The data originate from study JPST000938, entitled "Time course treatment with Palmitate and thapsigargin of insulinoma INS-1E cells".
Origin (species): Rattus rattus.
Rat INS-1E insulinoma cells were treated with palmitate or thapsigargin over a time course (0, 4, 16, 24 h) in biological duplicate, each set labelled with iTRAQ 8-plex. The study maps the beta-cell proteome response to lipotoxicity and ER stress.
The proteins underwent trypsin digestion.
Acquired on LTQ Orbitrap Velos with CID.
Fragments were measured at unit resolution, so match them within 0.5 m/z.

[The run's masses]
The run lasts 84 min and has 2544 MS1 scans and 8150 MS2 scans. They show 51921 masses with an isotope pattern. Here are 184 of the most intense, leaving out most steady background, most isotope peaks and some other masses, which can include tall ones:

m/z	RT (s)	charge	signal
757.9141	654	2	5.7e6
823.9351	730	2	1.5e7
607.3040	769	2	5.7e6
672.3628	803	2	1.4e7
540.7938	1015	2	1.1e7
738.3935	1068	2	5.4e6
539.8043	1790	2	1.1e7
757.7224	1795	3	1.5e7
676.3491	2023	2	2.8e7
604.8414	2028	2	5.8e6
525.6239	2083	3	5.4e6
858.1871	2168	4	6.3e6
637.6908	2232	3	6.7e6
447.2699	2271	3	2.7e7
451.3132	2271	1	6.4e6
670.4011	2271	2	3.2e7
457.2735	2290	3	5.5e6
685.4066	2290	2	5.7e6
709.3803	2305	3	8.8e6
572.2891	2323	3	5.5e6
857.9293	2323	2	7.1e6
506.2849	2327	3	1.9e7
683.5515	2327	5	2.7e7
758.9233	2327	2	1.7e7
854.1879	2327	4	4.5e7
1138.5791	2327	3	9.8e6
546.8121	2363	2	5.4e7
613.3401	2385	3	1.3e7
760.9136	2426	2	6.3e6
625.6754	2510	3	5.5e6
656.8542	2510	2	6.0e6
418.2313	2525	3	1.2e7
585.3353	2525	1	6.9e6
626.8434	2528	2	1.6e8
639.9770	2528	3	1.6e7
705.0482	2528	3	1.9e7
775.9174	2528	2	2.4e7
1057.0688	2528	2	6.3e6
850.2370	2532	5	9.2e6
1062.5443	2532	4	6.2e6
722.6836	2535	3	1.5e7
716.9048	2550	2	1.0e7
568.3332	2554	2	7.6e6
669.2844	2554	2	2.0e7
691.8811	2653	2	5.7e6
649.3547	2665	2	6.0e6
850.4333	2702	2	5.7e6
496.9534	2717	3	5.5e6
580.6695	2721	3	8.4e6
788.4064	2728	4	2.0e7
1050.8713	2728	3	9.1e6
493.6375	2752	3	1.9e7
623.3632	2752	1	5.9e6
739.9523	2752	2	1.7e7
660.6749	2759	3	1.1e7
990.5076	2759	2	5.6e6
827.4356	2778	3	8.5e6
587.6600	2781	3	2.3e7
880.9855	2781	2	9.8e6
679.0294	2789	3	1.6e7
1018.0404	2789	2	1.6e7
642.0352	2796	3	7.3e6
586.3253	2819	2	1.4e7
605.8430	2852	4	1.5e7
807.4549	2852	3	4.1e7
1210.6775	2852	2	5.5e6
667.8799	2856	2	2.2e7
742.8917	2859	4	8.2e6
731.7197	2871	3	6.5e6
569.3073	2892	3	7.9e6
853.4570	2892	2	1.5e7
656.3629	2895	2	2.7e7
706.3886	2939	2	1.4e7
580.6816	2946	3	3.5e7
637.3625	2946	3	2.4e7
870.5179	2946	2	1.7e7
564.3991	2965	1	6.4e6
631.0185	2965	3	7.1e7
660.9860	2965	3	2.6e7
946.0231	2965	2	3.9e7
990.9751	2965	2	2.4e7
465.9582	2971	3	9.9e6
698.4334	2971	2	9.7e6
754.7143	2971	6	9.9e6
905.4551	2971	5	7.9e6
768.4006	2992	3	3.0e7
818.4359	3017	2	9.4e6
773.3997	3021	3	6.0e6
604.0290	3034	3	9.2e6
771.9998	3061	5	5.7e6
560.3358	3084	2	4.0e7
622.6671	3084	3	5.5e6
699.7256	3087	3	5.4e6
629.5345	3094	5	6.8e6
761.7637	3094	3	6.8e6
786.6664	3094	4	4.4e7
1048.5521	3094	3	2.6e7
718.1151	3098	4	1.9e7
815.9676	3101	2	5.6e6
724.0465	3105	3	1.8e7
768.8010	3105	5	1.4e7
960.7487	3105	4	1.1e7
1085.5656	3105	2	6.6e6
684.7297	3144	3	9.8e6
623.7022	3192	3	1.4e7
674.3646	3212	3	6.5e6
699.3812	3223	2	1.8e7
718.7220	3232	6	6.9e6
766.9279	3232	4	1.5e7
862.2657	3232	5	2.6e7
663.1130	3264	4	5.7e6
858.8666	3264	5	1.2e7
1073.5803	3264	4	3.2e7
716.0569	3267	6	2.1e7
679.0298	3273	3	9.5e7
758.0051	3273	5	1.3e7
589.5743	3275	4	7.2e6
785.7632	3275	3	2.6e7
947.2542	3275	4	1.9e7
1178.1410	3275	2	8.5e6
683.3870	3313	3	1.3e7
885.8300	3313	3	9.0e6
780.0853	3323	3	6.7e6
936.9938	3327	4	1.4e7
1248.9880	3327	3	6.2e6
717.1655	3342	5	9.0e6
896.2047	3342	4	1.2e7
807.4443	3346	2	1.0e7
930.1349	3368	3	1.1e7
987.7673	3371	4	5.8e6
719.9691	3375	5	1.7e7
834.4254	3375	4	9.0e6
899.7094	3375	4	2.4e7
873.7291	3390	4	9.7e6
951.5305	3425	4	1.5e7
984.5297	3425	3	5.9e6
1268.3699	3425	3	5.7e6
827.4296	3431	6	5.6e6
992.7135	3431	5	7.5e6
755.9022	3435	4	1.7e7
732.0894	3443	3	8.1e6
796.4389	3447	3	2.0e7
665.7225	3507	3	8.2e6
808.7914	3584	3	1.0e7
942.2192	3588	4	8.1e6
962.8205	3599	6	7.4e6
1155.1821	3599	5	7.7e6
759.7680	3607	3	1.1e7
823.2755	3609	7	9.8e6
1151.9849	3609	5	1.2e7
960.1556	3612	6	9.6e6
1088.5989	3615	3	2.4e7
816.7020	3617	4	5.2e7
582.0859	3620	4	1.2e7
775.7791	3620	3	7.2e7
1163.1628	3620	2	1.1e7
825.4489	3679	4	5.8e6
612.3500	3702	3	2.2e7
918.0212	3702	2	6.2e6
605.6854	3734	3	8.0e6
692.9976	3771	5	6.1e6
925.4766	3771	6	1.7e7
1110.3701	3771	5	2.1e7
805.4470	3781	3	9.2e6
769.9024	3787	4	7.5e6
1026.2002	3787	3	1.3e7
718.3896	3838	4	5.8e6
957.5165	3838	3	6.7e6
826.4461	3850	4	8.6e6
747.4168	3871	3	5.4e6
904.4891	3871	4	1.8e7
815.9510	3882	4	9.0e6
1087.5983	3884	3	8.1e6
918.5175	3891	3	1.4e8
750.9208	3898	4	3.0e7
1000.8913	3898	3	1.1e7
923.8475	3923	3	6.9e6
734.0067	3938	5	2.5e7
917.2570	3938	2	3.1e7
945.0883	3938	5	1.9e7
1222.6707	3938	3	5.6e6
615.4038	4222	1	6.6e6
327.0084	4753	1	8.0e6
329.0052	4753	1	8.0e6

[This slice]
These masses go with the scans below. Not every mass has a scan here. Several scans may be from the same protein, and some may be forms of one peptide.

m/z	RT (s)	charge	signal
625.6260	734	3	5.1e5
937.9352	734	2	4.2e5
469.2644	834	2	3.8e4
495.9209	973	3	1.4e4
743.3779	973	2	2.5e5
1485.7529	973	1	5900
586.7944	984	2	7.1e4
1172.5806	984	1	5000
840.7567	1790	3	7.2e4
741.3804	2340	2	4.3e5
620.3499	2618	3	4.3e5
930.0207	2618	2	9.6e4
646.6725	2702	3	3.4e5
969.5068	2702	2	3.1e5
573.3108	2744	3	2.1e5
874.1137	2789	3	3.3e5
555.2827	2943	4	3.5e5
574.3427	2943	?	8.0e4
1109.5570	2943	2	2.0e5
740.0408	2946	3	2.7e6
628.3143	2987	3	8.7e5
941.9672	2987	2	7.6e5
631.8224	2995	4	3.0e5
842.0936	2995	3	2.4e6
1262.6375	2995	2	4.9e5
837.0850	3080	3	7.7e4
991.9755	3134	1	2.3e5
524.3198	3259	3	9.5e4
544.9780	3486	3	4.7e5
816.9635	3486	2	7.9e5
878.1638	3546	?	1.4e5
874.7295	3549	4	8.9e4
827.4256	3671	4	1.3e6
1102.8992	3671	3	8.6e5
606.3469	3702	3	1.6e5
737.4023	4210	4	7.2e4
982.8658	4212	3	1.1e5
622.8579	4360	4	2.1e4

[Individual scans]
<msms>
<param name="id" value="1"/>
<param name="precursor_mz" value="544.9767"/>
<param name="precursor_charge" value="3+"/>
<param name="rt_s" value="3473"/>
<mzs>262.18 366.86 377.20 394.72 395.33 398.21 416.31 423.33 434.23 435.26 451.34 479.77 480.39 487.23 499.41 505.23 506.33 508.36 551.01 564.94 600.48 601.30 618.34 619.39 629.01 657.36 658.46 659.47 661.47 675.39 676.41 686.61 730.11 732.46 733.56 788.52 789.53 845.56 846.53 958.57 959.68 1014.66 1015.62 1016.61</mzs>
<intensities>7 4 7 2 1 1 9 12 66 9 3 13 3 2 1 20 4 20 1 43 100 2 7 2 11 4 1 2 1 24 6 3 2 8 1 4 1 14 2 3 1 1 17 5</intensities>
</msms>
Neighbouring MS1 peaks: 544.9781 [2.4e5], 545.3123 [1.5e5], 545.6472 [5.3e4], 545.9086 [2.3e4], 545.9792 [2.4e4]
Ions assigned: y2 = 262.18, y3 = 377.20, y5 = 505.23, y6 = 618.34, y7 = 675.39, y8 = 788.52, y9^2 = 451.34, b4 = 732.46, b4^2 = 366.86, b5 = 845.56, b5^2 = 423.33, b6 = 958.57, b6^2 = 479.77, b7 = 1015.62, b7^2 = 508.36, b8^2 = 564.94, b10^2 = 629.01, b11^2 = 686.61, y5-18 = 487.23, y7-18 = 657.36, y4 or b1 = 434.23, y12^2 or b9^2 = 600.48, y5 isotope = 506.33, y6 isotope = 619.39, y7-18 isotope = 658.46, y7 isotope = 676.41, b4 isotope = 733.56, y8 isotope = 789.53, b5 isotope = 846.53, b6 isotope = 959.68, b7 isotope = 1016.61
Top hit: [iTRAQ8plex]-ELNALIGLAGDSR, high
Protein: EF-hand calcium binding domain 14 (Efcab14, A0A8I5ZLM3, Rattus norvegicus)

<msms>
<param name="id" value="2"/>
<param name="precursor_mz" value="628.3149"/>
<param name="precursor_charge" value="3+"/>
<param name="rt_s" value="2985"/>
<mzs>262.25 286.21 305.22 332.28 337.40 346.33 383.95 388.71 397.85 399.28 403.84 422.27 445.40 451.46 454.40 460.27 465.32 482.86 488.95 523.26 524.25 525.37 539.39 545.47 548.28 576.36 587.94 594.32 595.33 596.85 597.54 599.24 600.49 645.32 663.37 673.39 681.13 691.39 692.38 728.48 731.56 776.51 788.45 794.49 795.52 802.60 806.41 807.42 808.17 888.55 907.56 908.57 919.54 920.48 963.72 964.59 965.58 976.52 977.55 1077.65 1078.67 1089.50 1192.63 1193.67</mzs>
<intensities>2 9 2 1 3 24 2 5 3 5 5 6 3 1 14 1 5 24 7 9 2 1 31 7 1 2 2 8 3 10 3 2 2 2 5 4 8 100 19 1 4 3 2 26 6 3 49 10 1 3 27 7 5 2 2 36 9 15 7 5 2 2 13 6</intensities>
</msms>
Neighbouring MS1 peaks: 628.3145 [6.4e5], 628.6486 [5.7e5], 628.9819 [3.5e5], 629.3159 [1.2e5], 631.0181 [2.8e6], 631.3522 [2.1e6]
Ions assigned: y2 = 262.25, y3 = 422.27, y4 = 523.26, y6 = 691.39, y6^2 = 346.33, y7 = 806.41, y7^2 = 403.84, y8 = 919.54, y9 = 976.52, y9^2 = 488.95, y10^2 = 545.47, b1 = 465.32, b4 = 794.49, b5 = 907.56, b5^2 = 454.40, b6 = 964.59, b6^2 = 482.86, b7 = 1077.65, b7^2 = 539.39, b8 = 1192.63, b8^2 = 596.85, b10^2 = 681.13, b11^2 = 731.56, y6-18 = 673.39, b3-18 = 663.37, b4-18 = 776.51, b8-18^2 = 587.94, b12-18^2 = 802.60, y5 or b2 = 594.32, y4 isotope = 524.25, y6 isotope = 692.38, b4 isotope = 795.52, y7 isotope = 807.42, b5 isotope = 908.57, y8 isotope = 920.48, b6 isotope = 965.58, y9 isotope = 977.55, b7 isotope = 1078.67, b8 isotope = 1193.67
Top hit: [iTRAQ8plex]-C[Carbamidomethyl]ESLLGLDPATC[Carbamidomethyl]SR, high
Protein: Fam91a1 protein (Fam91a1, B2RYP3, Rattus norvegicus)

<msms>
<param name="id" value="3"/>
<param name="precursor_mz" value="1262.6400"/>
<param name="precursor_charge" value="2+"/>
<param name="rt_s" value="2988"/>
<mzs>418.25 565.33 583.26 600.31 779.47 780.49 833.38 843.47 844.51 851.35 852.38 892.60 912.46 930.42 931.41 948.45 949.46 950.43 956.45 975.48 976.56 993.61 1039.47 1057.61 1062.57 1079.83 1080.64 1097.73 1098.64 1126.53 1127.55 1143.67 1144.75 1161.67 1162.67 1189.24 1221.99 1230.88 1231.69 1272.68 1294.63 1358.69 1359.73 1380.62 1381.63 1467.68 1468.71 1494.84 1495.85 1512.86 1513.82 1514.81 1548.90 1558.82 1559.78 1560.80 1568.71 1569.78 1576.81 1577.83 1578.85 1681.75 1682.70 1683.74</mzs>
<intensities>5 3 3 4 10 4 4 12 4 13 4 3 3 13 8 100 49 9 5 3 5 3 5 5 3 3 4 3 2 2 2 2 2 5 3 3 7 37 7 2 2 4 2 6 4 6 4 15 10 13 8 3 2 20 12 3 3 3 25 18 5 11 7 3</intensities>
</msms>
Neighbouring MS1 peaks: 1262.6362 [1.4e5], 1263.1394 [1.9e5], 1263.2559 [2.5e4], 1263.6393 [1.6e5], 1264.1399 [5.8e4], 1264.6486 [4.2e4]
Ions assigned: y7 = 851.35, y8 = 948.45, y9 = 1380.62, y10 = 1467.68, y11 = 1568.71, y12 = 1681.75, b1 = 418.25, b2 = 565.33, b4 = 843.47, b5 = 956.45, b6 = 1057.61, b8 = 1576.81, y7-18 = 833.38, y8-18 = 930.42, b6-18 = 1039.47, b7-18 = 1126.53, b8-18 = 1558.82, a8 = 1548.90, b4 isotope = 844.51, y7 isotope = 852.38, y8-18 isotope = 931.41, y8 isotope = 949.46, y9 isotope = 1381.63, y10 isotope = 1468.71, y11 isotope = 1569.78, b8 isotope = 1577.83, y12 isotope = 1682.70
Top hit: [iTRAQ8plex]-IM[Oxidation]YDLTSK[iTRAQ8plex]PPGTTEW[Dioxidation]E, fairly high
Protein: GMP synthase [glutamine-hydrolyzing] (Gmps, Q4V7C6, Rattus norvegicus)

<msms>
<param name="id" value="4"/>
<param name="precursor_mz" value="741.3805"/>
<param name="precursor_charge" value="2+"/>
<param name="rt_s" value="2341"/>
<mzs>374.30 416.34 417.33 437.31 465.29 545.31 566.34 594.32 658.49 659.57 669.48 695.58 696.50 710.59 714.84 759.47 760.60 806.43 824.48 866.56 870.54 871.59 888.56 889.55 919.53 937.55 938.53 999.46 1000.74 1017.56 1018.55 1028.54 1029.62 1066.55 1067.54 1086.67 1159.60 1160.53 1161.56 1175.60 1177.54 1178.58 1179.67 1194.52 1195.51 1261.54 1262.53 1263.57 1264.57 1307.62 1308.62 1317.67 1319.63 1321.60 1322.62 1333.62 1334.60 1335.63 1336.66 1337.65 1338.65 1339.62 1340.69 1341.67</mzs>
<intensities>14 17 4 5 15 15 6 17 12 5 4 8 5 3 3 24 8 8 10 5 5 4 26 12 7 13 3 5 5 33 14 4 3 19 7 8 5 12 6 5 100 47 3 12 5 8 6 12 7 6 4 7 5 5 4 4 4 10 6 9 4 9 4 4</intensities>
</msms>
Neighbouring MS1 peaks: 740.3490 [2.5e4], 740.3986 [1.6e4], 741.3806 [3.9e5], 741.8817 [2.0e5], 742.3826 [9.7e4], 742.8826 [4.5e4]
Ions assigned: y3 = 416.34, y4 = 545.31, y5 = 658.49, y6 = 759.47, y7 = 888.56, y8 = 1017.56, b1 = 465.29, b2 = 594.32, b4 = 824.48, b5 = 937.55, b6 = 1066.55, b7 = 1194.52, b8 = 1307.62, y7-18 = 870.54, y8-18 = 999.46, b4-18 = 806.43, b5-18 = 919.53, b7-17 = 1177.54, a1 = 437.31, a2 = 566.34, y3 isotope = 417.33, y5 isotope = 659.57, y6 isotope = 760.60, y7 isotope = 889.55, b5 isotope = 938.53, y8 isotope = 1018.55, b6 isotope = 1067.54, b7-17 isotope = 1178.58, b7 isotope = 1195.51, b8 isotope = 1308.62
Top hit: [iTRAQ8plex]-C[Carbamidomethyl]EETIEQLR, high
Protein: Zinc finger CCHC domain-containing protein 8 (Zcchc8, D3ZUL8, Rattus norvegicus)

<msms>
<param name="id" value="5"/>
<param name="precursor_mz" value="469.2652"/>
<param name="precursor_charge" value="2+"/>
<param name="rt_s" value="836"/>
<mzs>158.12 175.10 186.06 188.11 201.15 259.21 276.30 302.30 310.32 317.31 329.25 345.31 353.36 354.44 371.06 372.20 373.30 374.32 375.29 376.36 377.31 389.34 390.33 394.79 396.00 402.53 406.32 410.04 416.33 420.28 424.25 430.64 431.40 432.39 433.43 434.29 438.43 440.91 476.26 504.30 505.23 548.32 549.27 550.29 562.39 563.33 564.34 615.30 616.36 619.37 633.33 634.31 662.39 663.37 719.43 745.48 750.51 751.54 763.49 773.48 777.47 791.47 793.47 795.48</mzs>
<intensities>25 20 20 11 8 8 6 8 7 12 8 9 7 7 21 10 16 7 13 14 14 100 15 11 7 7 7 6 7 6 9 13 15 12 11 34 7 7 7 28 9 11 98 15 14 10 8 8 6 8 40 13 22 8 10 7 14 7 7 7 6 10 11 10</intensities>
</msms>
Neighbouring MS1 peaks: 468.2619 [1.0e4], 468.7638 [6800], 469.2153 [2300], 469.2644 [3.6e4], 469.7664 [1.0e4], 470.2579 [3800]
Ions assigned: -
Top hit: unknown

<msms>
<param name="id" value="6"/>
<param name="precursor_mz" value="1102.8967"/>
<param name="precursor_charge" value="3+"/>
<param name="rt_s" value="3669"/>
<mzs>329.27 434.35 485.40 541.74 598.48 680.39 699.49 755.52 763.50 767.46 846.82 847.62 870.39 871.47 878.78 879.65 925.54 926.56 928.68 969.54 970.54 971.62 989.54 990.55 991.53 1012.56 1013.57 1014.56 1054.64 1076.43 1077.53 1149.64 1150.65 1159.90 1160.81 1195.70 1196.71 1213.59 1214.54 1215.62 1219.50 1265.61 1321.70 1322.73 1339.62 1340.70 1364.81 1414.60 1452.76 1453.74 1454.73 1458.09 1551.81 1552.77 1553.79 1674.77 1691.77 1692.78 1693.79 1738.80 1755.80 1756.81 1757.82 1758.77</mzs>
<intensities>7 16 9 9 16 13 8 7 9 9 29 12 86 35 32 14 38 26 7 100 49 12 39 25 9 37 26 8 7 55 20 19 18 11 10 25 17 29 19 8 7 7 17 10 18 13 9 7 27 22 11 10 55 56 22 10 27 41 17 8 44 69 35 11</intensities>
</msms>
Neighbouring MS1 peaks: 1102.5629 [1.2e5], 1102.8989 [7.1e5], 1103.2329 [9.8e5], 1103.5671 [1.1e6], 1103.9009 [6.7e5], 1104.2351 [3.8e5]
Ions assigned: y7 = 763.50, y9 = 989.54, y10 = 1076.43, y11 = 1213.59, y17 = 1755.80, y17^2 = 878.78, y24^2 = 1219.50, b1 = 434.35, b4 = 755.52, b5 = 870.39, b6 = 969.54, b6^2 = 485.40, b7^2 = 541.74, b8 = 1195.70, b10 = 1339.62, b11 = 1452.76, b12 = 1551.81, b20^2 = 1159.90, b24^2 = 1364.81, b26^2 = 1458.09, y17-17 = 1738.80, b9-17 = 1265.61, b10-18 = 1321.70, a7 = 1054.64, b5 isotope = 871.47, b6 isotope = 970.54, y9 isotope = 990.55, y10 isotope = 1077.53, b8 isotope = 1196.71, y11 isotope = 1214.54, b10-18 isotope = 1322.73, b10 isotope = 1340.70, b11 isotope = 1453.74, b12 isotope = 1552.77
Top hit: [iTRAQ8plex]-ESSFDVILSGIVPGSTSLHSPEALADM[Oxidation]AR, high
Protein: Anamorsin (Ciapin1, Q5XID1, Rattus norvegicus)

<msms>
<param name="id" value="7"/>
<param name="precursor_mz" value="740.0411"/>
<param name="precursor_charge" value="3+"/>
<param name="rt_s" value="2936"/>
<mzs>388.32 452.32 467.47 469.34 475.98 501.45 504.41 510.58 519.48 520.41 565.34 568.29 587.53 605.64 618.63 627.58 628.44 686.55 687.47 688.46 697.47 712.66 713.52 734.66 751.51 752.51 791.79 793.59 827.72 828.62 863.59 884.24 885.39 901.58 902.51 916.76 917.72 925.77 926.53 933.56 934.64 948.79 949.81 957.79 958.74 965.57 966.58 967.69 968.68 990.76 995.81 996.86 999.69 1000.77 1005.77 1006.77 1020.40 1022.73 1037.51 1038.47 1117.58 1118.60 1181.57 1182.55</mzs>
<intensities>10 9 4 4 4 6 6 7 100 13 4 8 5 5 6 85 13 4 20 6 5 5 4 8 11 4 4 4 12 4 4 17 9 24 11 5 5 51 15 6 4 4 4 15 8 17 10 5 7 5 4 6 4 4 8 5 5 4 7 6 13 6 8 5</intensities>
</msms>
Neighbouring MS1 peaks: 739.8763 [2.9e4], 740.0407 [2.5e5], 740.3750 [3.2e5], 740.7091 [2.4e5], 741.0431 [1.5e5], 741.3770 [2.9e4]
Ions assigned: y3 = 469.34, y4 = 568.29, y5 = 697.47, y8 = 1037.51, y8^2 = 519.48, y10^2 = 627.58, y14^2 = 827.72, y15^2 = 884.24, b1 = 452.32, b2 = 565.34, b4 = 751.51, b6 = 965.57, b8 = 1181.57, b15^2 = 1022.73, y7-17 = 933.56, b4 isotope = 752.51, y7-17 isotope = 934.64, b6 isotope = 966.58, b8 isotope = 1182.55
Top hit: [iTRAQ8plex]-M[Oxidation]IADVDTDSPREVFFR, high
Protein: Apoptosis regulator BAX (rCG_54570, A6JB36, Rattus norvegicus)

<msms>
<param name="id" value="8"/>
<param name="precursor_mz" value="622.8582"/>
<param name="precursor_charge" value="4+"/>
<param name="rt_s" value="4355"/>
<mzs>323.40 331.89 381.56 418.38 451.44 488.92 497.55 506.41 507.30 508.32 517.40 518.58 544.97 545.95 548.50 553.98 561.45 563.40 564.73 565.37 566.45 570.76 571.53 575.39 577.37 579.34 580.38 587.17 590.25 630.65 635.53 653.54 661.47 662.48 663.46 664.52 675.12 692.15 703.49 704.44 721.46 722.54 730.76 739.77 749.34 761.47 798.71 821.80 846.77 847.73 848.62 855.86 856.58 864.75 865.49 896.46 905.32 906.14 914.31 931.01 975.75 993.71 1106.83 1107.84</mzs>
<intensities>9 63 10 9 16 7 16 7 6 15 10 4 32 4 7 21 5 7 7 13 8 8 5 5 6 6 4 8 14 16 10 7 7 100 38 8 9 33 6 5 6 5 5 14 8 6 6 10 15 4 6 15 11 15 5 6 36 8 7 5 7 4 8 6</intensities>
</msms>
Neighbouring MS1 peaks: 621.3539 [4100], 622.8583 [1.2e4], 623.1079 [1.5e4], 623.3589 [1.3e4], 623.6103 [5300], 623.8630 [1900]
Ions assigned: y1 = 451.44, y2 = 565.37, y3 = 662.48, y3^2 = 331.89, y4 = 761.47, y4^2 = 381.56, y5 = 848.62, y6^2 = 506.41, y8^2 = 635.53, y9^2 = 692.15, y12^2 = 856.58, b1 = 418.38, b2 = 517.40, b3 = 630.65, b6 = 993.71, b7 = 1106.83, b7^2 = 553.98, b9^2 = 675.12, b12^2 = 864.75, b13-18^2 = 905.32, b6^2 or y6-18^2 = 497.55, b10^2 or y10-18^2 = 739.77, b2 isotope = 518.58, y3 isotope = 663.46, b7 isotope = 1107.84
Top hit: [iTRAQ8plex]-IVLFDTLLEEYSVPNK[iTRAQ8plex], high
Protein: CAAX prenyl protease (Zmpste24, A6IS04, Rattus norvegicus)

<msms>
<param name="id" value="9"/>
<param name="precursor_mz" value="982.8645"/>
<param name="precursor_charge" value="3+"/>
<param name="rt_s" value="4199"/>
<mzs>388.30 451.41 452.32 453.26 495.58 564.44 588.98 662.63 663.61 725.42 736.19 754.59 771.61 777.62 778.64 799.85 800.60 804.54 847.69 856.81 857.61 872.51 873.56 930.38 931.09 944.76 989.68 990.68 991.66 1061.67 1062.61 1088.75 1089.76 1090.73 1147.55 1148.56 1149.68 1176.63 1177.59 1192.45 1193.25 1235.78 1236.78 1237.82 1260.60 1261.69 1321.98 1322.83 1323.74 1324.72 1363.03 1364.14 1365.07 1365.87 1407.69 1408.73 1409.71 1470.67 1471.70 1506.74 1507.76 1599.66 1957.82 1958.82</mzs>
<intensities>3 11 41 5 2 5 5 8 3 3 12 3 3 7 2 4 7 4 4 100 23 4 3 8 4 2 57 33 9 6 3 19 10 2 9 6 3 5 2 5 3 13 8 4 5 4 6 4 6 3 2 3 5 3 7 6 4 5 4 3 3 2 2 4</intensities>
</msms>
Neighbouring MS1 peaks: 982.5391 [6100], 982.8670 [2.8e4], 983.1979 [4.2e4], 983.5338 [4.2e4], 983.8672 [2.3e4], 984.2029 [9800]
Ions assigned: y1 = 451.41, y2 = 564.44, y4 = 777.62, y6 = 989.68, y7 = 1088.75, y8 = 1235.78, b1 = 452.32, b5 = 804.54, b8 = 1061.67, b9 = 1176.63, b10 = 1323.74, b10^2 = 662.63, b11 = 1470.67, b11^2 = 736.19, b13^2 = 856.81, b14^2 = 930.38, b13-18^2 = 847.69, b1 isotope = 453.26, y4 isotope = 778.64, y6 isotope = 990.68, b8 isotope = 1062.61, y7 isotope = 1089.76, b9 isotope = 1177.59, y8 isotope = 1236.78, b10 isotope = 1324.72, b11 isotope = 1471.70
Top hit: [iTRAQ8plex]-M[Oxidation]PPSASAVDFFQLFVPDNVLK[iTRAQ8plex], high
Protein: PiggyBac transposable element derived 5 (Pgbd5, D3ZSZ4, Rattus norvegicus)

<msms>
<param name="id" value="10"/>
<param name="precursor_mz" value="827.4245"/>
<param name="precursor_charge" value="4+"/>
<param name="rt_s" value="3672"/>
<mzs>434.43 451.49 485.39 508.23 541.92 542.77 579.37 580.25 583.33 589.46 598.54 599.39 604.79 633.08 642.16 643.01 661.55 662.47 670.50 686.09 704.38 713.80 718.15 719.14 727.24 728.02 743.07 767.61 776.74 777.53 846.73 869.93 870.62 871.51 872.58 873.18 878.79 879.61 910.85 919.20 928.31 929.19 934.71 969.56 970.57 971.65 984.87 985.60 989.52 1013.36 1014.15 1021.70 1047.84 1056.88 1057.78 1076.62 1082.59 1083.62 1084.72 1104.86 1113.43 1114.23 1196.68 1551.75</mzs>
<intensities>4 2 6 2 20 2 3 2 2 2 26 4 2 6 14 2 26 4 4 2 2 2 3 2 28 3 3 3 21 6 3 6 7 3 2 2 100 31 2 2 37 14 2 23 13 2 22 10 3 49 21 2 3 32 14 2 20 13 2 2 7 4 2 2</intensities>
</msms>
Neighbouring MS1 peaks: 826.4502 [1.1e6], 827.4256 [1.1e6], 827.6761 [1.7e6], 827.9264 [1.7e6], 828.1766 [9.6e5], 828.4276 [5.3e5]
The same neutral mass as scan 6, at another charge and at about the same time. Recurring here: scan 6's b1, b5, b6, b7^2, y9 and y17^2.
Ions assigned: y4 = 508.23, y5 = 579.37, y9 = 989.52, y17^2 = 878.79, y18^2 = 928.31, y19^2 = 984.87, y20^2 = 1013.36, y21^2 = 1056.88, y22^2 = 1113.43, b1 = 434.43, b5 = 870.62, b6 = 969.56, b7 = 1082.59, b7^2 = 541.92, b9^2 = 642.16, b12^2 = 776.74, y11-17 = 1196.68, b8^2 or y11-18^2 = 598.54, b11^2 or a4 = 727.24, b5 isotope = 871.51, b6 isotope = 970.57, b7 isotope = 1083.62
Top hit: [iTRAQ8plex]-ESSFDVILSGIVPGSTSLHSPEALADM[Oxidation]AR, high
Protein: Anamorsin (Ciapin1, Q5XID1, Rattus norvegicus)

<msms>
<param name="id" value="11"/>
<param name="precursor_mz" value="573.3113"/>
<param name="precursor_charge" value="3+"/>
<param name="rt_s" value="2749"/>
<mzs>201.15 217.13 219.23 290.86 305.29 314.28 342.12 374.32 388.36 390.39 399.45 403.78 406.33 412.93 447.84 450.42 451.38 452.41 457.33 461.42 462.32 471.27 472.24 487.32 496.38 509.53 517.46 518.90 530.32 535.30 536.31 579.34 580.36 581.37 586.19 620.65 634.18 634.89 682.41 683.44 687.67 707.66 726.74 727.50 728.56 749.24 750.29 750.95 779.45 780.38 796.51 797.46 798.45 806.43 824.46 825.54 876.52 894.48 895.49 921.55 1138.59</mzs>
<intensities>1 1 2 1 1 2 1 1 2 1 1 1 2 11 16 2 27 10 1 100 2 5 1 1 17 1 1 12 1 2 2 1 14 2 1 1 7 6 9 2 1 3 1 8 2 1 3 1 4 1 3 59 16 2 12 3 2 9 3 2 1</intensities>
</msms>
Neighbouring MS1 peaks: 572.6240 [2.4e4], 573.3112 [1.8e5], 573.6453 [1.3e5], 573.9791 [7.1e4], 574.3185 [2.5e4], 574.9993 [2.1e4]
Ions assigned: y1 = 451.38, y2 = 580.36, y3 = 727.50, y4 = 824.46, y4^2 = 412.93, y5^2 = 461.42, y6^2 = 518.90, b1 = 406.33, b3 = 682.41, b4 = 797.46, b5 = 894.48, b5^2 = 447.84, b6^2 = 496.38, b2-17 = 536.31, b4-18 = 779.45, y1 isotope = 452.41, y2 isotope = 581.37, b3 isotope = 683.44, y3 isotope = 728.56, b4-18 isotope = 780.38, b4 isotope = 798.45, y4 isotope = 825.54, b5 isotope = 895.49
Top hit: [iTRAQ8plex]-TFEDPPFEK[iTRAQ8plex], high
Protein: Nesprin-2 (Syne2, A0A8I5ZNW6, Rattus norvegicus)

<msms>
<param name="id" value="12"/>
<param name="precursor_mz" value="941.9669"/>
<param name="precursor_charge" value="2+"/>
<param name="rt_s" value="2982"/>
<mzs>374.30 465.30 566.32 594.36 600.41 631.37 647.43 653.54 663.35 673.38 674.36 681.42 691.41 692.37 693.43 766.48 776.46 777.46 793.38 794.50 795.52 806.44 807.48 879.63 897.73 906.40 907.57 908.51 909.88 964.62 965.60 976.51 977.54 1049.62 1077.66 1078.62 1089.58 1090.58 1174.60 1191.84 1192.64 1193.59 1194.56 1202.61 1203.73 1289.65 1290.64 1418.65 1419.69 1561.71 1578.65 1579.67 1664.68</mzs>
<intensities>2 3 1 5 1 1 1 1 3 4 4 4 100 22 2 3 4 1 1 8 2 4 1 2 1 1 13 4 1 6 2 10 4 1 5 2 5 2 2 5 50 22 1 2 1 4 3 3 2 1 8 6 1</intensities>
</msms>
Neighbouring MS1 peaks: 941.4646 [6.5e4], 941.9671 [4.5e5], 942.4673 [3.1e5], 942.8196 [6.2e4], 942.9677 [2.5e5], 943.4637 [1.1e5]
Same neutral mass as scan 2, at another charge and at about the same time. The peaks in common include that scan's b4, b5, b6, b7, b8, y6, y7 and y9.
Ions assigned: y6 = 691.41, y7 = 806.44, y9 = 976.51, y10 = 1089.58, y11 = 1202.61, y13 = 1418.65, b1 = 465.30, b3 = 681.42, b4 = 794.50, b5 = 907.57, b6 = 964.62, b7 = 1077.66, b8 = 1192.64, y6-18 = 673.38, y6-17 = 674.36, b3-18 = 663.35, b4-18 = 776.46, a2 = 566.32, a4 = 766.48, a5 = 879.63, y6 isotope = 692.37, b4-18 isotope = 777.46, b4 isotope = 795.52, y7 isotope = 807.48, b5 isotope = 908.51, b6 isotope = 965.60, y9 isotope = 977.54, b7 isotope = 1078.62, y10 isotope = 1090.58, b8 isotope = 1193.59, y11 isotope = 1203.73, y13 isotope = 1419.69
Top hit: [iTRAQ8plex]-C[Carbamidomethyl]ESLLGLDPATC[Carbamidomethyl]SR, high
Protein: Fam91a1 protein (Fam91a1, B2RYP3, Rattus norvegicus)

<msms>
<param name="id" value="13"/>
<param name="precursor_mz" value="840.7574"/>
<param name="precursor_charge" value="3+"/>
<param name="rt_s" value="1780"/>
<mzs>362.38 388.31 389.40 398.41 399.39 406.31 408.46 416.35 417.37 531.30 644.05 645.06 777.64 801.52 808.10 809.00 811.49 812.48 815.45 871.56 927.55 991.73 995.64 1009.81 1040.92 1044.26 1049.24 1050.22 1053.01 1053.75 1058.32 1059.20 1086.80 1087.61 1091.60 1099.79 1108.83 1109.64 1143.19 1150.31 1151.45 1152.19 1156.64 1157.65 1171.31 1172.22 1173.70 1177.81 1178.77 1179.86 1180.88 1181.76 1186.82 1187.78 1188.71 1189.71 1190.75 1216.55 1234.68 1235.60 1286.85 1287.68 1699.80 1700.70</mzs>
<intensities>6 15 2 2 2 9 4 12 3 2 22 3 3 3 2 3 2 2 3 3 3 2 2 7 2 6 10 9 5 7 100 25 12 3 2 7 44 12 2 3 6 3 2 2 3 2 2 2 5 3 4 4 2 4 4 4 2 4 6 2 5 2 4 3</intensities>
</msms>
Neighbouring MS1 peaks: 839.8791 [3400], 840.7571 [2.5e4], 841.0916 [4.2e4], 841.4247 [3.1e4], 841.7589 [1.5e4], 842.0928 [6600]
Ions assigned: y3 = 416.35, y4 = 531.30, y6 = 815.45, y6^2 = 408.46, y10 = 1286.85, y10^2 = 644.05, y13^2 = 809.00, y17^2 = 1009.81, y18^2 = 1058.32, b1 = 406.31, b9 = 1234.68, b16^2 = 1053.01, y3-18 = 398.41, y7-17 = 927.55, y18-18^2 = 1049.24, y3 isotope = 417.37, b9 isotope = 1235.60, y10 isotope = 1287.68
Top hit: [iTRAQ8plex]-TPSQEGSQDLTQEQRDQLR, high
Protein: Peroxisomal ATPase PEX1 (Pex1, D3ZZB2, Rattus norvegicus)

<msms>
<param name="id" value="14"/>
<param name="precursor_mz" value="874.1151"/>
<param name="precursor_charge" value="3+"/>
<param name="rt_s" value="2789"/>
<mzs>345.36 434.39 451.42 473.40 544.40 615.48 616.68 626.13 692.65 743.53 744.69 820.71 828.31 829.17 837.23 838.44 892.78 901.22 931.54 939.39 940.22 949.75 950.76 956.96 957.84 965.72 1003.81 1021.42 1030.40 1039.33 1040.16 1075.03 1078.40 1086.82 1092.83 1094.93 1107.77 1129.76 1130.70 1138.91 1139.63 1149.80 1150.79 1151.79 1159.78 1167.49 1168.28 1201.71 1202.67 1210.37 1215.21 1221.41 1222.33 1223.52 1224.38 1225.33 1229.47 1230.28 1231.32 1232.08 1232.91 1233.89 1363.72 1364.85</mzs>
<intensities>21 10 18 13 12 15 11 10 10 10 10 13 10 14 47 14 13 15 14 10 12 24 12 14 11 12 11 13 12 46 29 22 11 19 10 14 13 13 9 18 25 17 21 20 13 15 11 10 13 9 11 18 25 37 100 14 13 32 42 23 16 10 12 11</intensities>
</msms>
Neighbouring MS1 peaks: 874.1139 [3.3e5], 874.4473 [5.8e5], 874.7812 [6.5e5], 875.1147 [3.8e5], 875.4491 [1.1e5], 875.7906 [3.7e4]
Ions assigned: y3 = 345.36, y4 = 473.40, y5 = 544.40, y6 = 615.48, y7 = 743.53, y10 = 1129.76, b1 = 434.39, b7 = 1149.80, b9 = 1363.72, b14^2 = 1003.81, b15^2 = 1039.33, b16^2 = 1075.03, b17^2 = 1138.91, b18^2 = 1167.49, b19^2 = 1223.52, y18^2 or b15-18^2 = 1030.40, y10 isotope = 1130.70, b9 isotope = 1364.85
Top hit: [iTRAQ8plex]-EQAQM[Oxidation]LQTLQEQEQAAQGLR, fairly high
Protein: Nuclear mitotic apparatus protein 1 (Numa1, F1LW91, Rattus norvegicus)

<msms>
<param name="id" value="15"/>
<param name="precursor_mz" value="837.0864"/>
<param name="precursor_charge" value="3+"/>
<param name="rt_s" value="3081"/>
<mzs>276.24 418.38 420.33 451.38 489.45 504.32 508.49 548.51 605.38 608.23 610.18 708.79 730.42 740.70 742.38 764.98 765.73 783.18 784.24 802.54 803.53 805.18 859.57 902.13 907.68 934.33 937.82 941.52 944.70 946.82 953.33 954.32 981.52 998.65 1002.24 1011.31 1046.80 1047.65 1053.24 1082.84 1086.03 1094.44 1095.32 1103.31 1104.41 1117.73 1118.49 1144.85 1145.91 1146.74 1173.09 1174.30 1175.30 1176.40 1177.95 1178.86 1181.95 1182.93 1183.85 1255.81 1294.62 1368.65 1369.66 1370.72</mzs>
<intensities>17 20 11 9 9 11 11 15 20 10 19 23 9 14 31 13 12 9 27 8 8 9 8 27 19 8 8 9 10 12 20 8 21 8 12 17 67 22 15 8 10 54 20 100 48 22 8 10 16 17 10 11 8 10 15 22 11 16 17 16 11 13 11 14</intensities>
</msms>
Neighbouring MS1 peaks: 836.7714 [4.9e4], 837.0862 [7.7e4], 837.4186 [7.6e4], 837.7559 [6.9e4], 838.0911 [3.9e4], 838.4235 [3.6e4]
Ions assigned: y2 = 276.24, y5 = 605.38, y8 = 981.52, y9 = 1094.44, y11 = 1294.62, y16^2 = 946.82, y17^2 = 1011.31, y18^2 = 1046.80, b1 = 418.38, b2 = 489.45, b5 = 859.57, b6^2 = 508.49, b10^2 = 708.79, b11^2 = 764.98, b14^2 = 953.33, b16^2 = 1053.24, b17^2 = 1117.73, b6-17 = 998.65, y9 isotope = 1095.32
Top hit: [iTRAQ8plex]-LAEQLRAEAELC[Carbamidomethyl]SEAEETR, high
Protein: Myosin heavy chain 14 (Myh14, A0A8I6A9A3, Rattus norvegicus)

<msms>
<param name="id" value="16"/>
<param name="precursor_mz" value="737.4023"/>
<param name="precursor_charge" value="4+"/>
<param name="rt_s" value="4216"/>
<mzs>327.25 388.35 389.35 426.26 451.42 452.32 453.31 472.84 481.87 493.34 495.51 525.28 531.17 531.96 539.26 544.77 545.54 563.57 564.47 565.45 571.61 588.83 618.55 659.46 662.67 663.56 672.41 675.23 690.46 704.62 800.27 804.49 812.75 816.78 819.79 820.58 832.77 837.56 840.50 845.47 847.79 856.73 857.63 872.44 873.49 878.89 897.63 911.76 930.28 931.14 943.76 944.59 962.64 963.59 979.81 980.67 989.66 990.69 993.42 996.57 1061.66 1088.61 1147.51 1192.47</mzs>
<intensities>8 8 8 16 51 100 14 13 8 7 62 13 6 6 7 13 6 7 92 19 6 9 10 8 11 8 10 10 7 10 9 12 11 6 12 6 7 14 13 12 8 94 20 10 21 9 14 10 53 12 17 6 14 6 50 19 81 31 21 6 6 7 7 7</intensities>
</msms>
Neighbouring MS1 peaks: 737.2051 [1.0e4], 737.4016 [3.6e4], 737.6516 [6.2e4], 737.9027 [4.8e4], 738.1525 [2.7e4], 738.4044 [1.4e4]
The same neutral mass as scan 9, at another charge and at about the same time. Shared peaks include scan 9's b8, b10^2, b13^2, b14^2, y1, y2, y6 and y7.
Ions assigned: y1 = 451.42, y2 = 564.47, y3 = 663.56, y6 = 989.66, y6^2 = 495.51, y7 = 1088.61, y9^2 = 675.23, y11^2 = 812.75, y13^2 = 943.76, y14^2 = 993.42, b1 = 452.32, b5 = 804.49, b7 = 962.64, b8 = 1061.66, b10^2 = 662.67, b12^2 = 800.27, b13^2 = 856.73, b14^2 = 930.28, b15^2 = 979.81, b6-18 = 873.49, y8^2 or a3 = 618.55, b1 isotope = 453.31, y2 isotope = 565.45, b7 isotope = 963.59, y6 isotope = 990.69
Top hit: [iTRAQ8plex]-M[Oxidation]PPSASAVDFFQLFVPDNVLK[iTRAQ8plex], high
Protein: PiggyBac transposable element derived 5 (Pgbd5, D3ZSZ4, Rattus norvegicus)

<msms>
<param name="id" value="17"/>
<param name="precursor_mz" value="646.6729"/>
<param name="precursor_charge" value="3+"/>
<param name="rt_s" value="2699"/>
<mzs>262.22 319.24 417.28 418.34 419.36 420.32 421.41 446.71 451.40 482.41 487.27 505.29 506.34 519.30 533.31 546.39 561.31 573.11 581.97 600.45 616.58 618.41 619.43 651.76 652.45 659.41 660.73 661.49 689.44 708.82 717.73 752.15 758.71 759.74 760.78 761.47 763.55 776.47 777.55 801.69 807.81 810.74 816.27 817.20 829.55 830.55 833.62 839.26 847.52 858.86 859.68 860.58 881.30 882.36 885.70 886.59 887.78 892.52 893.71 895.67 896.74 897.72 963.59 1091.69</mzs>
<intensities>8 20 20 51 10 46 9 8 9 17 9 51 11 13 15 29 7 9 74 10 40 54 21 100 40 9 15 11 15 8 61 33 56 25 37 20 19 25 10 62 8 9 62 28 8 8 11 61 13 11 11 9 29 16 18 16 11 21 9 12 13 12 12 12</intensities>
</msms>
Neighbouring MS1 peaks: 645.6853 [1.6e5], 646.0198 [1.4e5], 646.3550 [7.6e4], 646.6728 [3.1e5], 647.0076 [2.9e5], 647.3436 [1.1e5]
Ions assigned: y2 = 262.22, y3 = 319.24, y5 = 505.29, y6 = 618.41, y7 = 689.44, y8 = 776.47, y9 = 847.52, b4 = 763.55, b5 = 892.52, b6 = 963.59, b7 = 1091.69, b8^2 = 581.97, b13^2 = 810.74, b14^2 = 839.26, b9-18^2 = 616.58, b13-18^2 = 801.69, b1 or y4 = 418.34, y5-18 or b2-18 = 487.27, y14^2 or b11^2 = 717.73, b12-18^2 or y15-18^2 = 752.15, y15^2 or b12^2 = 760.78, y5 isotope = 506.34, y6 isotope = 619.43, y8 isotope = 777.55, b5 isotope = 893.71
Top hit: [iTRAQ8plex]-LSEEEAQASAISVGSR, high
Protein: Tubulin-folding cofactor B (Tbcb, Q1RP74, Rattus norvegicus)

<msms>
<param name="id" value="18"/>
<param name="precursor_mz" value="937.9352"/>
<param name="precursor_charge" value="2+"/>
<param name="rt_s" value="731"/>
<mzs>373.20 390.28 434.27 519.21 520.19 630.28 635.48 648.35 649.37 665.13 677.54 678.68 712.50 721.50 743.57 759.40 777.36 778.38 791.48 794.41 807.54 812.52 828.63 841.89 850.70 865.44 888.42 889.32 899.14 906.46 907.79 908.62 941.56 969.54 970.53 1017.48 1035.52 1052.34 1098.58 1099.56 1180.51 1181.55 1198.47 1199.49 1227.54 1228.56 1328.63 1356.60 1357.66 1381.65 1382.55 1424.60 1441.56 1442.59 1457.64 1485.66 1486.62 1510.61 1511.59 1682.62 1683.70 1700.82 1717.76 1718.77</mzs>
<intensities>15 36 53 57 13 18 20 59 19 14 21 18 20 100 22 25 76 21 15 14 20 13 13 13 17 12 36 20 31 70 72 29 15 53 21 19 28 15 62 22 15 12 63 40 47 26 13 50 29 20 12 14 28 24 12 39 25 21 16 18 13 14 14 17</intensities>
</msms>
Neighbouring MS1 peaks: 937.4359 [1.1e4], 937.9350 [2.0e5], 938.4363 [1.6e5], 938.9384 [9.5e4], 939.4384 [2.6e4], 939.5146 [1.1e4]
Ions assigned: y3 = 390.28, y4 = 519.21, y5 = 648.35, y6 = 777.36, y7 = 906.46, y8 = 1035.52, y9 = 1198.47, y11 = 1441.56, y11^2 = 721.50, b1 = 434.27, b3 = 677.54, b5 = 969.54, b6 = 1098.58, b7 = 1227.54, b8 = 1356.60, b9 = 1485.66, b9^2 = 743.57, b10^2 = 807.54, b11 = 1700.82, y3-17 = 373.20, y5-18 = 630.28, y9-18 = 1180.51, y11-17 = 1424.60, y11-18^2 = 712.50, a4 = 812.52, a5 = 941.56, a8 = 1328.63, y4 isotope = 520.19, y6 isotope = 778.38, b5 isotope = 970.53, b6 isotope = 1099.56, y9-18 isotope = 1181.55, y9 isotope = 1199.49, b7 isotope = 1228.56, b8 isotope = 1357.66, y11 isotope = 1442.59, b9 isotope = 1486.62
Top hit: [iTRAQ8plex]-ESRYEEEEEQSR, high
Protein: FACT complex subunit (Supt16h, D4A4J0, Rattus norvegicus)

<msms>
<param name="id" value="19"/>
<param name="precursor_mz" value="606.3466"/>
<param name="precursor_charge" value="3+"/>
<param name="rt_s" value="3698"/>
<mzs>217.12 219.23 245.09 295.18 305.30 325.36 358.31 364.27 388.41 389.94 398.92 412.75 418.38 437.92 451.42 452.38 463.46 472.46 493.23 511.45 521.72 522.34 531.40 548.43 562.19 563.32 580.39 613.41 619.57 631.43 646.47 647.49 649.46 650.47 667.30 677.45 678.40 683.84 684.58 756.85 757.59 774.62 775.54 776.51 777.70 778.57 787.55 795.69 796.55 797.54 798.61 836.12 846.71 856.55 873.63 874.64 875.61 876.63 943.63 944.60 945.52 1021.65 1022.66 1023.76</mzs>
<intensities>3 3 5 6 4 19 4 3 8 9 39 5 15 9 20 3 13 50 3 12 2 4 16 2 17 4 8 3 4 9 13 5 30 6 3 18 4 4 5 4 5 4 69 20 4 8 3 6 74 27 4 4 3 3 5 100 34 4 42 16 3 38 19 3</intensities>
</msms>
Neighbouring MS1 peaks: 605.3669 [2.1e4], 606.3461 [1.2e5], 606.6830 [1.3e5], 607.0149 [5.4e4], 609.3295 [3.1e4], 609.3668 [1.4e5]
Ions assigned: -
Top hit: no confident match

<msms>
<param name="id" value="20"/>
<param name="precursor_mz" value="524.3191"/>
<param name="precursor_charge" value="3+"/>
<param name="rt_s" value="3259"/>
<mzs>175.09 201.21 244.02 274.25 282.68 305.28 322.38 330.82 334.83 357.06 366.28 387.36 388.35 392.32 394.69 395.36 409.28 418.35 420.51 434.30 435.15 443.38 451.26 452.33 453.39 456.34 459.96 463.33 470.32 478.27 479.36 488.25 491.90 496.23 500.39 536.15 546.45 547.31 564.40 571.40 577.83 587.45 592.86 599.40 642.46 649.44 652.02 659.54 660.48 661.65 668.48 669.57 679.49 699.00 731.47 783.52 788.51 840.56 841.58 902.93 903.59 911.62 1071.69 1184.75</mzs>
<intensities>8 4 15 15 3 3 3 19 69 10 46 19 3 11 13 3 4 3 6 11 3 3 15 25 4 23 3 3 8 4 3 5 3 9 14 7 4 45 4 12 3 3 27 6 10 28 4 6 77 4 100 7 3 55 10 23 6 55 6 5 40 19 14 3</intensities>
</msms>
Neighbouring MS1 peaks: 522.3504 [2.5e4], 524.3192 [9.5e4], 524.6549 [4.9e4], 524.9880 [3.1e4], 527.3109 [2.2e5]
Ions assigned: y1 = 175.09, y2 = 274.25, y3 = 387.36, y4 = 500.39, y5 = 571.40, y6 = 668.48, y6^2 = 334.83, y7 = 783.52, y7^2 = 392.32, y8 = 840.56, y9 = 911.62, y9^2 = 456.34, b1 = 434.30, b2 = 547.31, b3 = 660.48, b3^2 = 330.82, b4 = 731.47, b4^2 = 366.28, b5 = 788.51, b6 = 903.59, b6^2 = 452.33, b8 = 1071.69, b9 = 1184.75, b9^2 = 592.86, b10^2 = 649.44, b11^2 = 699.00, b3-18 = 642.46, b6-18^2 = 443.38, b7-18^2 = 491.90, y3 isotope = 388.35, b1 isotope = 435.15, b3 isotope = 661.65, y6 isotope = 669.57, y8 isotope = 841.58
Top hit: [iTRAQ8plex]-ELLAGDPAILVR, high
Protein: BLOC-2 complex member HPS6 (Hps6, Q7M733, Rattus norvegicus)

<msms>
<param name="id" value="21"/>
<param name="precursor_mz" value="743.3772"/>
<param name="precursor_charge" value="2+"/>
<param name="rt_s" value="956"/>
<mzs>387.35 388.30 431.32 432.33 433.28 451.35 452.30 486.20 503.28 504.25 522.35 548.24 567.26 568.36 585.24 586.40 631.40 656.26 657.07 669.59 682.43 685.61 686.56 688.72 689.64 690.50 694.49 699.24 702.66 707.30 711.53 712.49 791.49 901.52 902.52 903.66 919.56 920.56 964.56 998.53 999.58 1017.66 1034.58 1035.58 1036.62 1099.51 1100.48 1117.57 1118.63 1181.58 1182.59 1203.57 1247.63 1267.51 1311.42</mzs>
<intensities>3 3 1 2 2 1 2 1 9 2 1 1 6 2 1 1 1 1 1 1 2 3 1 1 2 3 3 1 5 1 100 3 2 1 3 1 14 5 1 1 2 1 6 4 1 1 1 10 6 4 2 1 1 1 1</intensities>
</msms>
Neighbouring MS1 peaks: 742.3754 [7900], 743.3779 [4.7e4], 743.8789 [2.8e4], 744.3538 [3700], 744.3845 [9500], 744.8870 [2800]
Ions assigned: y3 = 387.35, y6 = 690.50, y7 = 791.49, y8 = 919.56, y9 = 1034.58, b2 = 567.26, y8-17 = 902.52, b2 isotope = 568.36, y8-17 isotope = 903.66, y8 isotope = 920.56, y9 isotope = 1035.58
Top hit: [iTRAQ8plex]-M[Oxidation]DQTSSEIVR, fairly high
Protein: DNA-directed RNA polymerase III subunit RPC3 (Polr3c, Q5XIL3, Rattus norvegicus)

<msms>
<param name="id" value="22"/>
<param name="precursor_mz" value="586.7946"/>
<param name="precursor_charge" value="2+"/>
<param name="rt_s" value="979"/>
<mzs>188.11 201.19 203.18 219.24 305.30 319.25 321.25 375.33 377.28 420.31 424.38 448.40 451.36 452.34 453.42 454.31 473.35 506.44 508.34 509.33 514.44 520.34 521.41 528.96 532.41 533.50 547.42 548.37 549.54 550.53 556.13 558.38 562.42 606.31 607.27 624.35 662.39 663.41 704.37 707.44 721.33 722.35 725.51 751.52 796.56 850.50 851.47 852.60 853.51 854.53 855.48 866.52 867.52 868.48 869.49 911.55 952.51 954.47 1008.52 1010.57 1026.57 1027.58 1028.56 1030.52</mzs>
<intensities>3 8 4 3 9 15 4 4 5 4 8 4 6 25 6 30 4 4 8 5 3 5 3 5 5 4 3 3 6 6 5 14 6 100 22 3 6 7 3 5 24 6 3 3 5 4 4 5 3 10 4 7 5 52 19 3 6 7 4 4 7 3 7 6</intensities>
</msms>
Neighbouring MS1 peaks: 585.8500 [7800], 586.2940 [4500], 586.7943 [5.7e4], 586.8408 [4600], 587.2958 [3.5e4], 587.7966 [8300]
Ions assigned: y3 = 319.25, y6 = 606.31, y7 = 721.33, b1 = 452.34, b3 = 624.35, b4 = 725.51, b5 = 854.53, b6 = 911.55, y7-17 = 704.37, b4-18 = 707.44, a1 = 424.38, b1 isotope = 453.42, y6 isotope = 607.27, y7 isotope = 722.35, b5 isotope = 855.48
Top hit: [iTRAQ8plex]-FDGTEGSR, high
Protein: La ribonucleoprotein 1, translational regulator (Larp1, A0A8I6GJC3, Rattus norvegicus)

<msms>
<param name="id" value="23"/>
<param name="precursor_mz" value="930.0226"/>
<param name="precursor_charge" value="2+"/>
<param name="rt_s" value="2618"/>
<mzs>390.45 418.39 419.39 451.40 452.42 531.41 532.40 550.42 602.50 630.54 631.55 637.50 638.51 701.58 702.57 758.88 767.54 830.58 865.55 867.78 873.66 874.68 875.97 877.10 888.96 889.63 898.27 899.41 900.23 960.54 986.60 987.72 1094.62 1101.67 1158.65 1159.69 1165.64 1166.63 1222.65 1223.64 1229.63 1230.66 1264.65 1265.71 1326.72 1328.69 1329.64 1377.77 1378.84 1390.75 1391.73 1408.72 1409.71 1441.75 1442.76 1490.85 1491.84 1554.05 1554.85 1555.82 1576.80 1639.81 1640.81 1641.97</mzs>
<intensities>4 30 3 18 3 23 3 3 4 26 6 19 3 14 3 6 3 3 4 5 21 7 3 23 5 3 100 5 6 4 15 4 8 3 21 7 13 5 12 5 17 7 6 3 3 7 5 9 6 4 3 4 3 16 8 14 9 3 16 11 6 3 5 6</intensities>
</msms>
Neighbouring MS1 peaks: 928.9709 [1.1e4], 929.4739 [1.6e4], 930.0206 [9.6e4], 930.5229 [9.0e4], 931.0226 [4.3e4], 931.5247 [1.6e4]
Ions assigned: y1 = 451.40, y2 = 550.42, y3 = 637.50, y6 = 986.60, y7 = 1101.67, y8 = 1158.65, y9 = 1229.63, y10 = 1328.69, y11 = 1441.75, b1 = 418.39, b2 = 531.41, b3 = 630.54, b4 = 701.58, b6 = 873.66, b7 = 960.54, b9 = 1222.65, b11 = 1408.72, b11-18 = 1390.75, a1 = 390.45, a3 = 602.50, b1 isotope = 419.39, y1 isotope = 452.42, b3 isotope = 631.55, y3 isotope = 638.51, b4 isotope = 702.57, b6 isotope = 874.68, y6 isotope = 987.72, y8 isotope = 1159.69, b9 isotope = 1223.64, y9 isotope = 1230.66, y10 isotope = 1329.64, b11-18 isotope = 1391.73, b11 isotope = 1409.71, y11 isotope = 1442.76
Top hit: [iTRAQ8plex]-ILVAGDSM[Oxidation]DSVK[iTRAQ8plex], high
Protein: AP-2 complex subunit alpha (Ap2a1, A0A8I6A4J2, Rattus norvegicus)

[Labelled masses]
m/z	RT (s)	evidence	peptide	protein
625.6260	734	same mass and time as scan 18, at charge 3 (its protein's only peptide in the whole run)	[iTRAQ8plex]-ESRYEEEEEQSR	Supt16h (rests on one peptide)
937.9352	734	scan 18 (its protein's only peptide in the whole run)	[iTRAQ8plex]-ESRYEEEEEQSR	Supt16h (rests on one peptide)
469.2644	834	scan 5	unknown	-
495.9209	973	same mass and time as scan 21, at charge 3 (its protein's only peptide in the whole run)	[iTRAQ8plex]-M[Oxidation]DQTSSEIVR	Polr3c (rests on one peptide)
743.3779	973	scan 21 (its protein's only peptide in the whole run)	[iTRAQ8plex]-M[Oxidation]DQTSSEIVR	Polr3c (rests on one peptide)
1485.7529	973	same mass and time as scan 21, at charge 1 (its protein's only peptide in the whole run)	[iTRAQ8plex]-M[Oxidation]DQTSSEIVR	Polr3c (rests on one peptide)
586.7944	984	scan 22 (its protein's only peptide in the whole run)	[iTRAQ8plex]-FDGTEGSR	Larp1 (rests on one peptide)
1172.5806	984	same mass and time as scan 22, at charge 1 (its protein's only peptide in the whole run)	[iTRAQ8plex]-FDGTEGSR	Larp1 (rests on one peptide)
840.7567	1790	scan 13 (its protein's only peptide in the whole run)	[iTRAQ8plex]-TPSQEGSQDLTQEQRDQLR	Pex1 (rests on one peptide)
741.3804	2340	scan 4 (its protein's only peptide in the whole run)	[iTRAQ8plex]-C[Carbamidomethyl]EETIEQLR	Zcchc8 (rests on one peptide)
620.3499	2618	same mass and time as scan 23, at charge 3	[iTRAQ8plex]-ILVAGDSM[Oxidation]DSVK[iTRAQ8plex]	Ap2a1
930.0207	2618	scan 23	[iTRAQ8plex]-ILVAGDSM[Oxidation]DSVK[iTRAQ8plex]	Ap2a1
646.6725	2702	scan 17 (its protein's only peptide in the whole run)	[iTRAQ8plex]-LSEEEAQASAISVGSR	Tbcb (rests on one peptide)
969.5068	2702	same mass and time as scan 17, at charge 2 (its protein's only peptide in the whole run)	[iTRAQ8plex]-LSEEEAQASAISVGSR	Tbcb (rests on one peptide)
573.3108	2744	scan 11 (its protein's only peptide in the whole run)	[iTRAQ8plex]-TFEDPPFEK[iTRAQ8plex]	Syne2 (rests on one peptide)
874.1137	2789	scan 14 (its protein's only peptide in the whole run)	[iTRAQ8plex]-EQAQM[Oxidation]LQTLQEQEQAAQGLR	Numa1 (rests on one peptide)
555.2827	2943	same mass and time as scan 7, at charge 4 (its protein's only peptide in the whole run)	[iTRAQ8plex]-M[Oxidation]IADVDTDSPREVFFR	Apoptosis regulator BAX (A6JB36) (rests on one peptide)
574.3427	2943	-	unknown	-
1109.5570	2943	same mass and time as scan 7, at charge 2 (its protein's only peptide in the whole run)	[iTRAQ8plex]-M[Oxidation]IADVDTDSPREVFFR	Apoptosis regulator BAX (A6JB36) (rests on one peptide)
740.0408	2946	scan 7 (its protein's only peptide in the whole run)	[iTRAQ8plex]-M[Oxidation]IADVDTDSPREVFFR	Apoptosis regulator BAX (A6JB36) (rests on one peptide)
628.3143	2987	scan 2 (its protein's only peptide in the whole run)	[iTRAQ8plex]-C[Carbamidomethyl]ESLLGLDPATC[Carbamidomethyl]SR	Fam91a1 (rests on one peptide)
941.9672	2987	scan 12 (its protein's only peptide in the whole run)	[iTRAQ8plex]-C[Carbamidomethyl]ESLLGLDPATC[Carbamidomethyl]SR	Fam91a1 (rests on one peptide)
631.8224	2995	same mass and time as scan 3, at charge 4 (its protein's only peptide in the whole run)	[iTRAQ8plex]-IM[Oxidation]YDLTSK[iTRAQ8plex]PPGTTEW[Dioxidation]E	Gmps (rests on one peptide)
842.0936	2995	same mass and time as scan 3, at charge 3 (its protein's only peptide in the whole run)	[iTRAQ8plex]-IM[Oxidation]YDLTSK[iTRAQ8plex]PPGTTEW[Dioxidation]E	Gmps (rests on one peptide)
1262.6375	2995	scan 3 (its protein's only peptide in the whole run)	[iTRAQ8plex]-IM[Oxidation]YDLTSK[iTRAQ8plex]PPGTTEW[Dioxidation]E	Gmps (rests on one peptide)
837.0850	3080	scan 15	[iTRAQ8plex]-LAEQLRAEAELC[Carbamidomethyl]SEAEETR	Myh14
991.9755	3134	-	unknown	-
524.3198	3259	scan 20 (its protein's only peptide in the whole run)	[iTRAQ8plex]-ELLAGDPAILVR	Hps6 (rests on one peptide)
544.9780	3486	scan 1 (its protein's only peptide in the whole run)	[iTRAQ8plex]-ELNALIGLAGDSR	Efcab14 (rests on one peptide)
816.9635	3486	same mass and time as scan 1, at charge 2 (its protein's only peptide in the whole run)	[iTRAQ8plex]-ELNALIGLAGDSR	Efcab14 (rests on one peptide)
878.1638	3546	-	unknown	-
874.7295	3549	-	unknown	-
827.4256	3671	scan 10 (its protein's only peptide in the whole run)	[iTRAQ8plex]-ESSFDVILSGIVPGSTSLHSPEALADM[Oxidation]AR	Ciapin1 (rests on one peptide)
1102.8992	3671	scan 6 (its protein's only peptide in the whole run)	[iTRAQ8plex]-ESSFDVILSGIVPGSTSLHSPEALADM[Oxidation]AR	Ciapin1 (rests on one peptide)
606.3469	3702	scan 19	unknown	-
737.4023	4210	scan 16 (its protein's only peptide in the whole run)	[iTRAQ8plex]-M[Oxidation]PPSASAVDFFQLFVPDNVLK[iTRAQ8plex]	Pgbd5 (rests on one peptide)
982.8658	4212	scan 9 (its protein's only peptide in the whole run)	[iTRAQ8plex]-M[Oxidation]PPSASAVDFFQLFVPDNVLK[iTRAQ8plex]	Pgbd5 (rests on one peptide)
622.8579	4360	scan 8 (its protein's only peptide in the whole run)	[iTRAQ8plex]-IVLFDTLLEEYSVPNK[iTRAQ8plex]	Zmpste24 (rests on one peptide)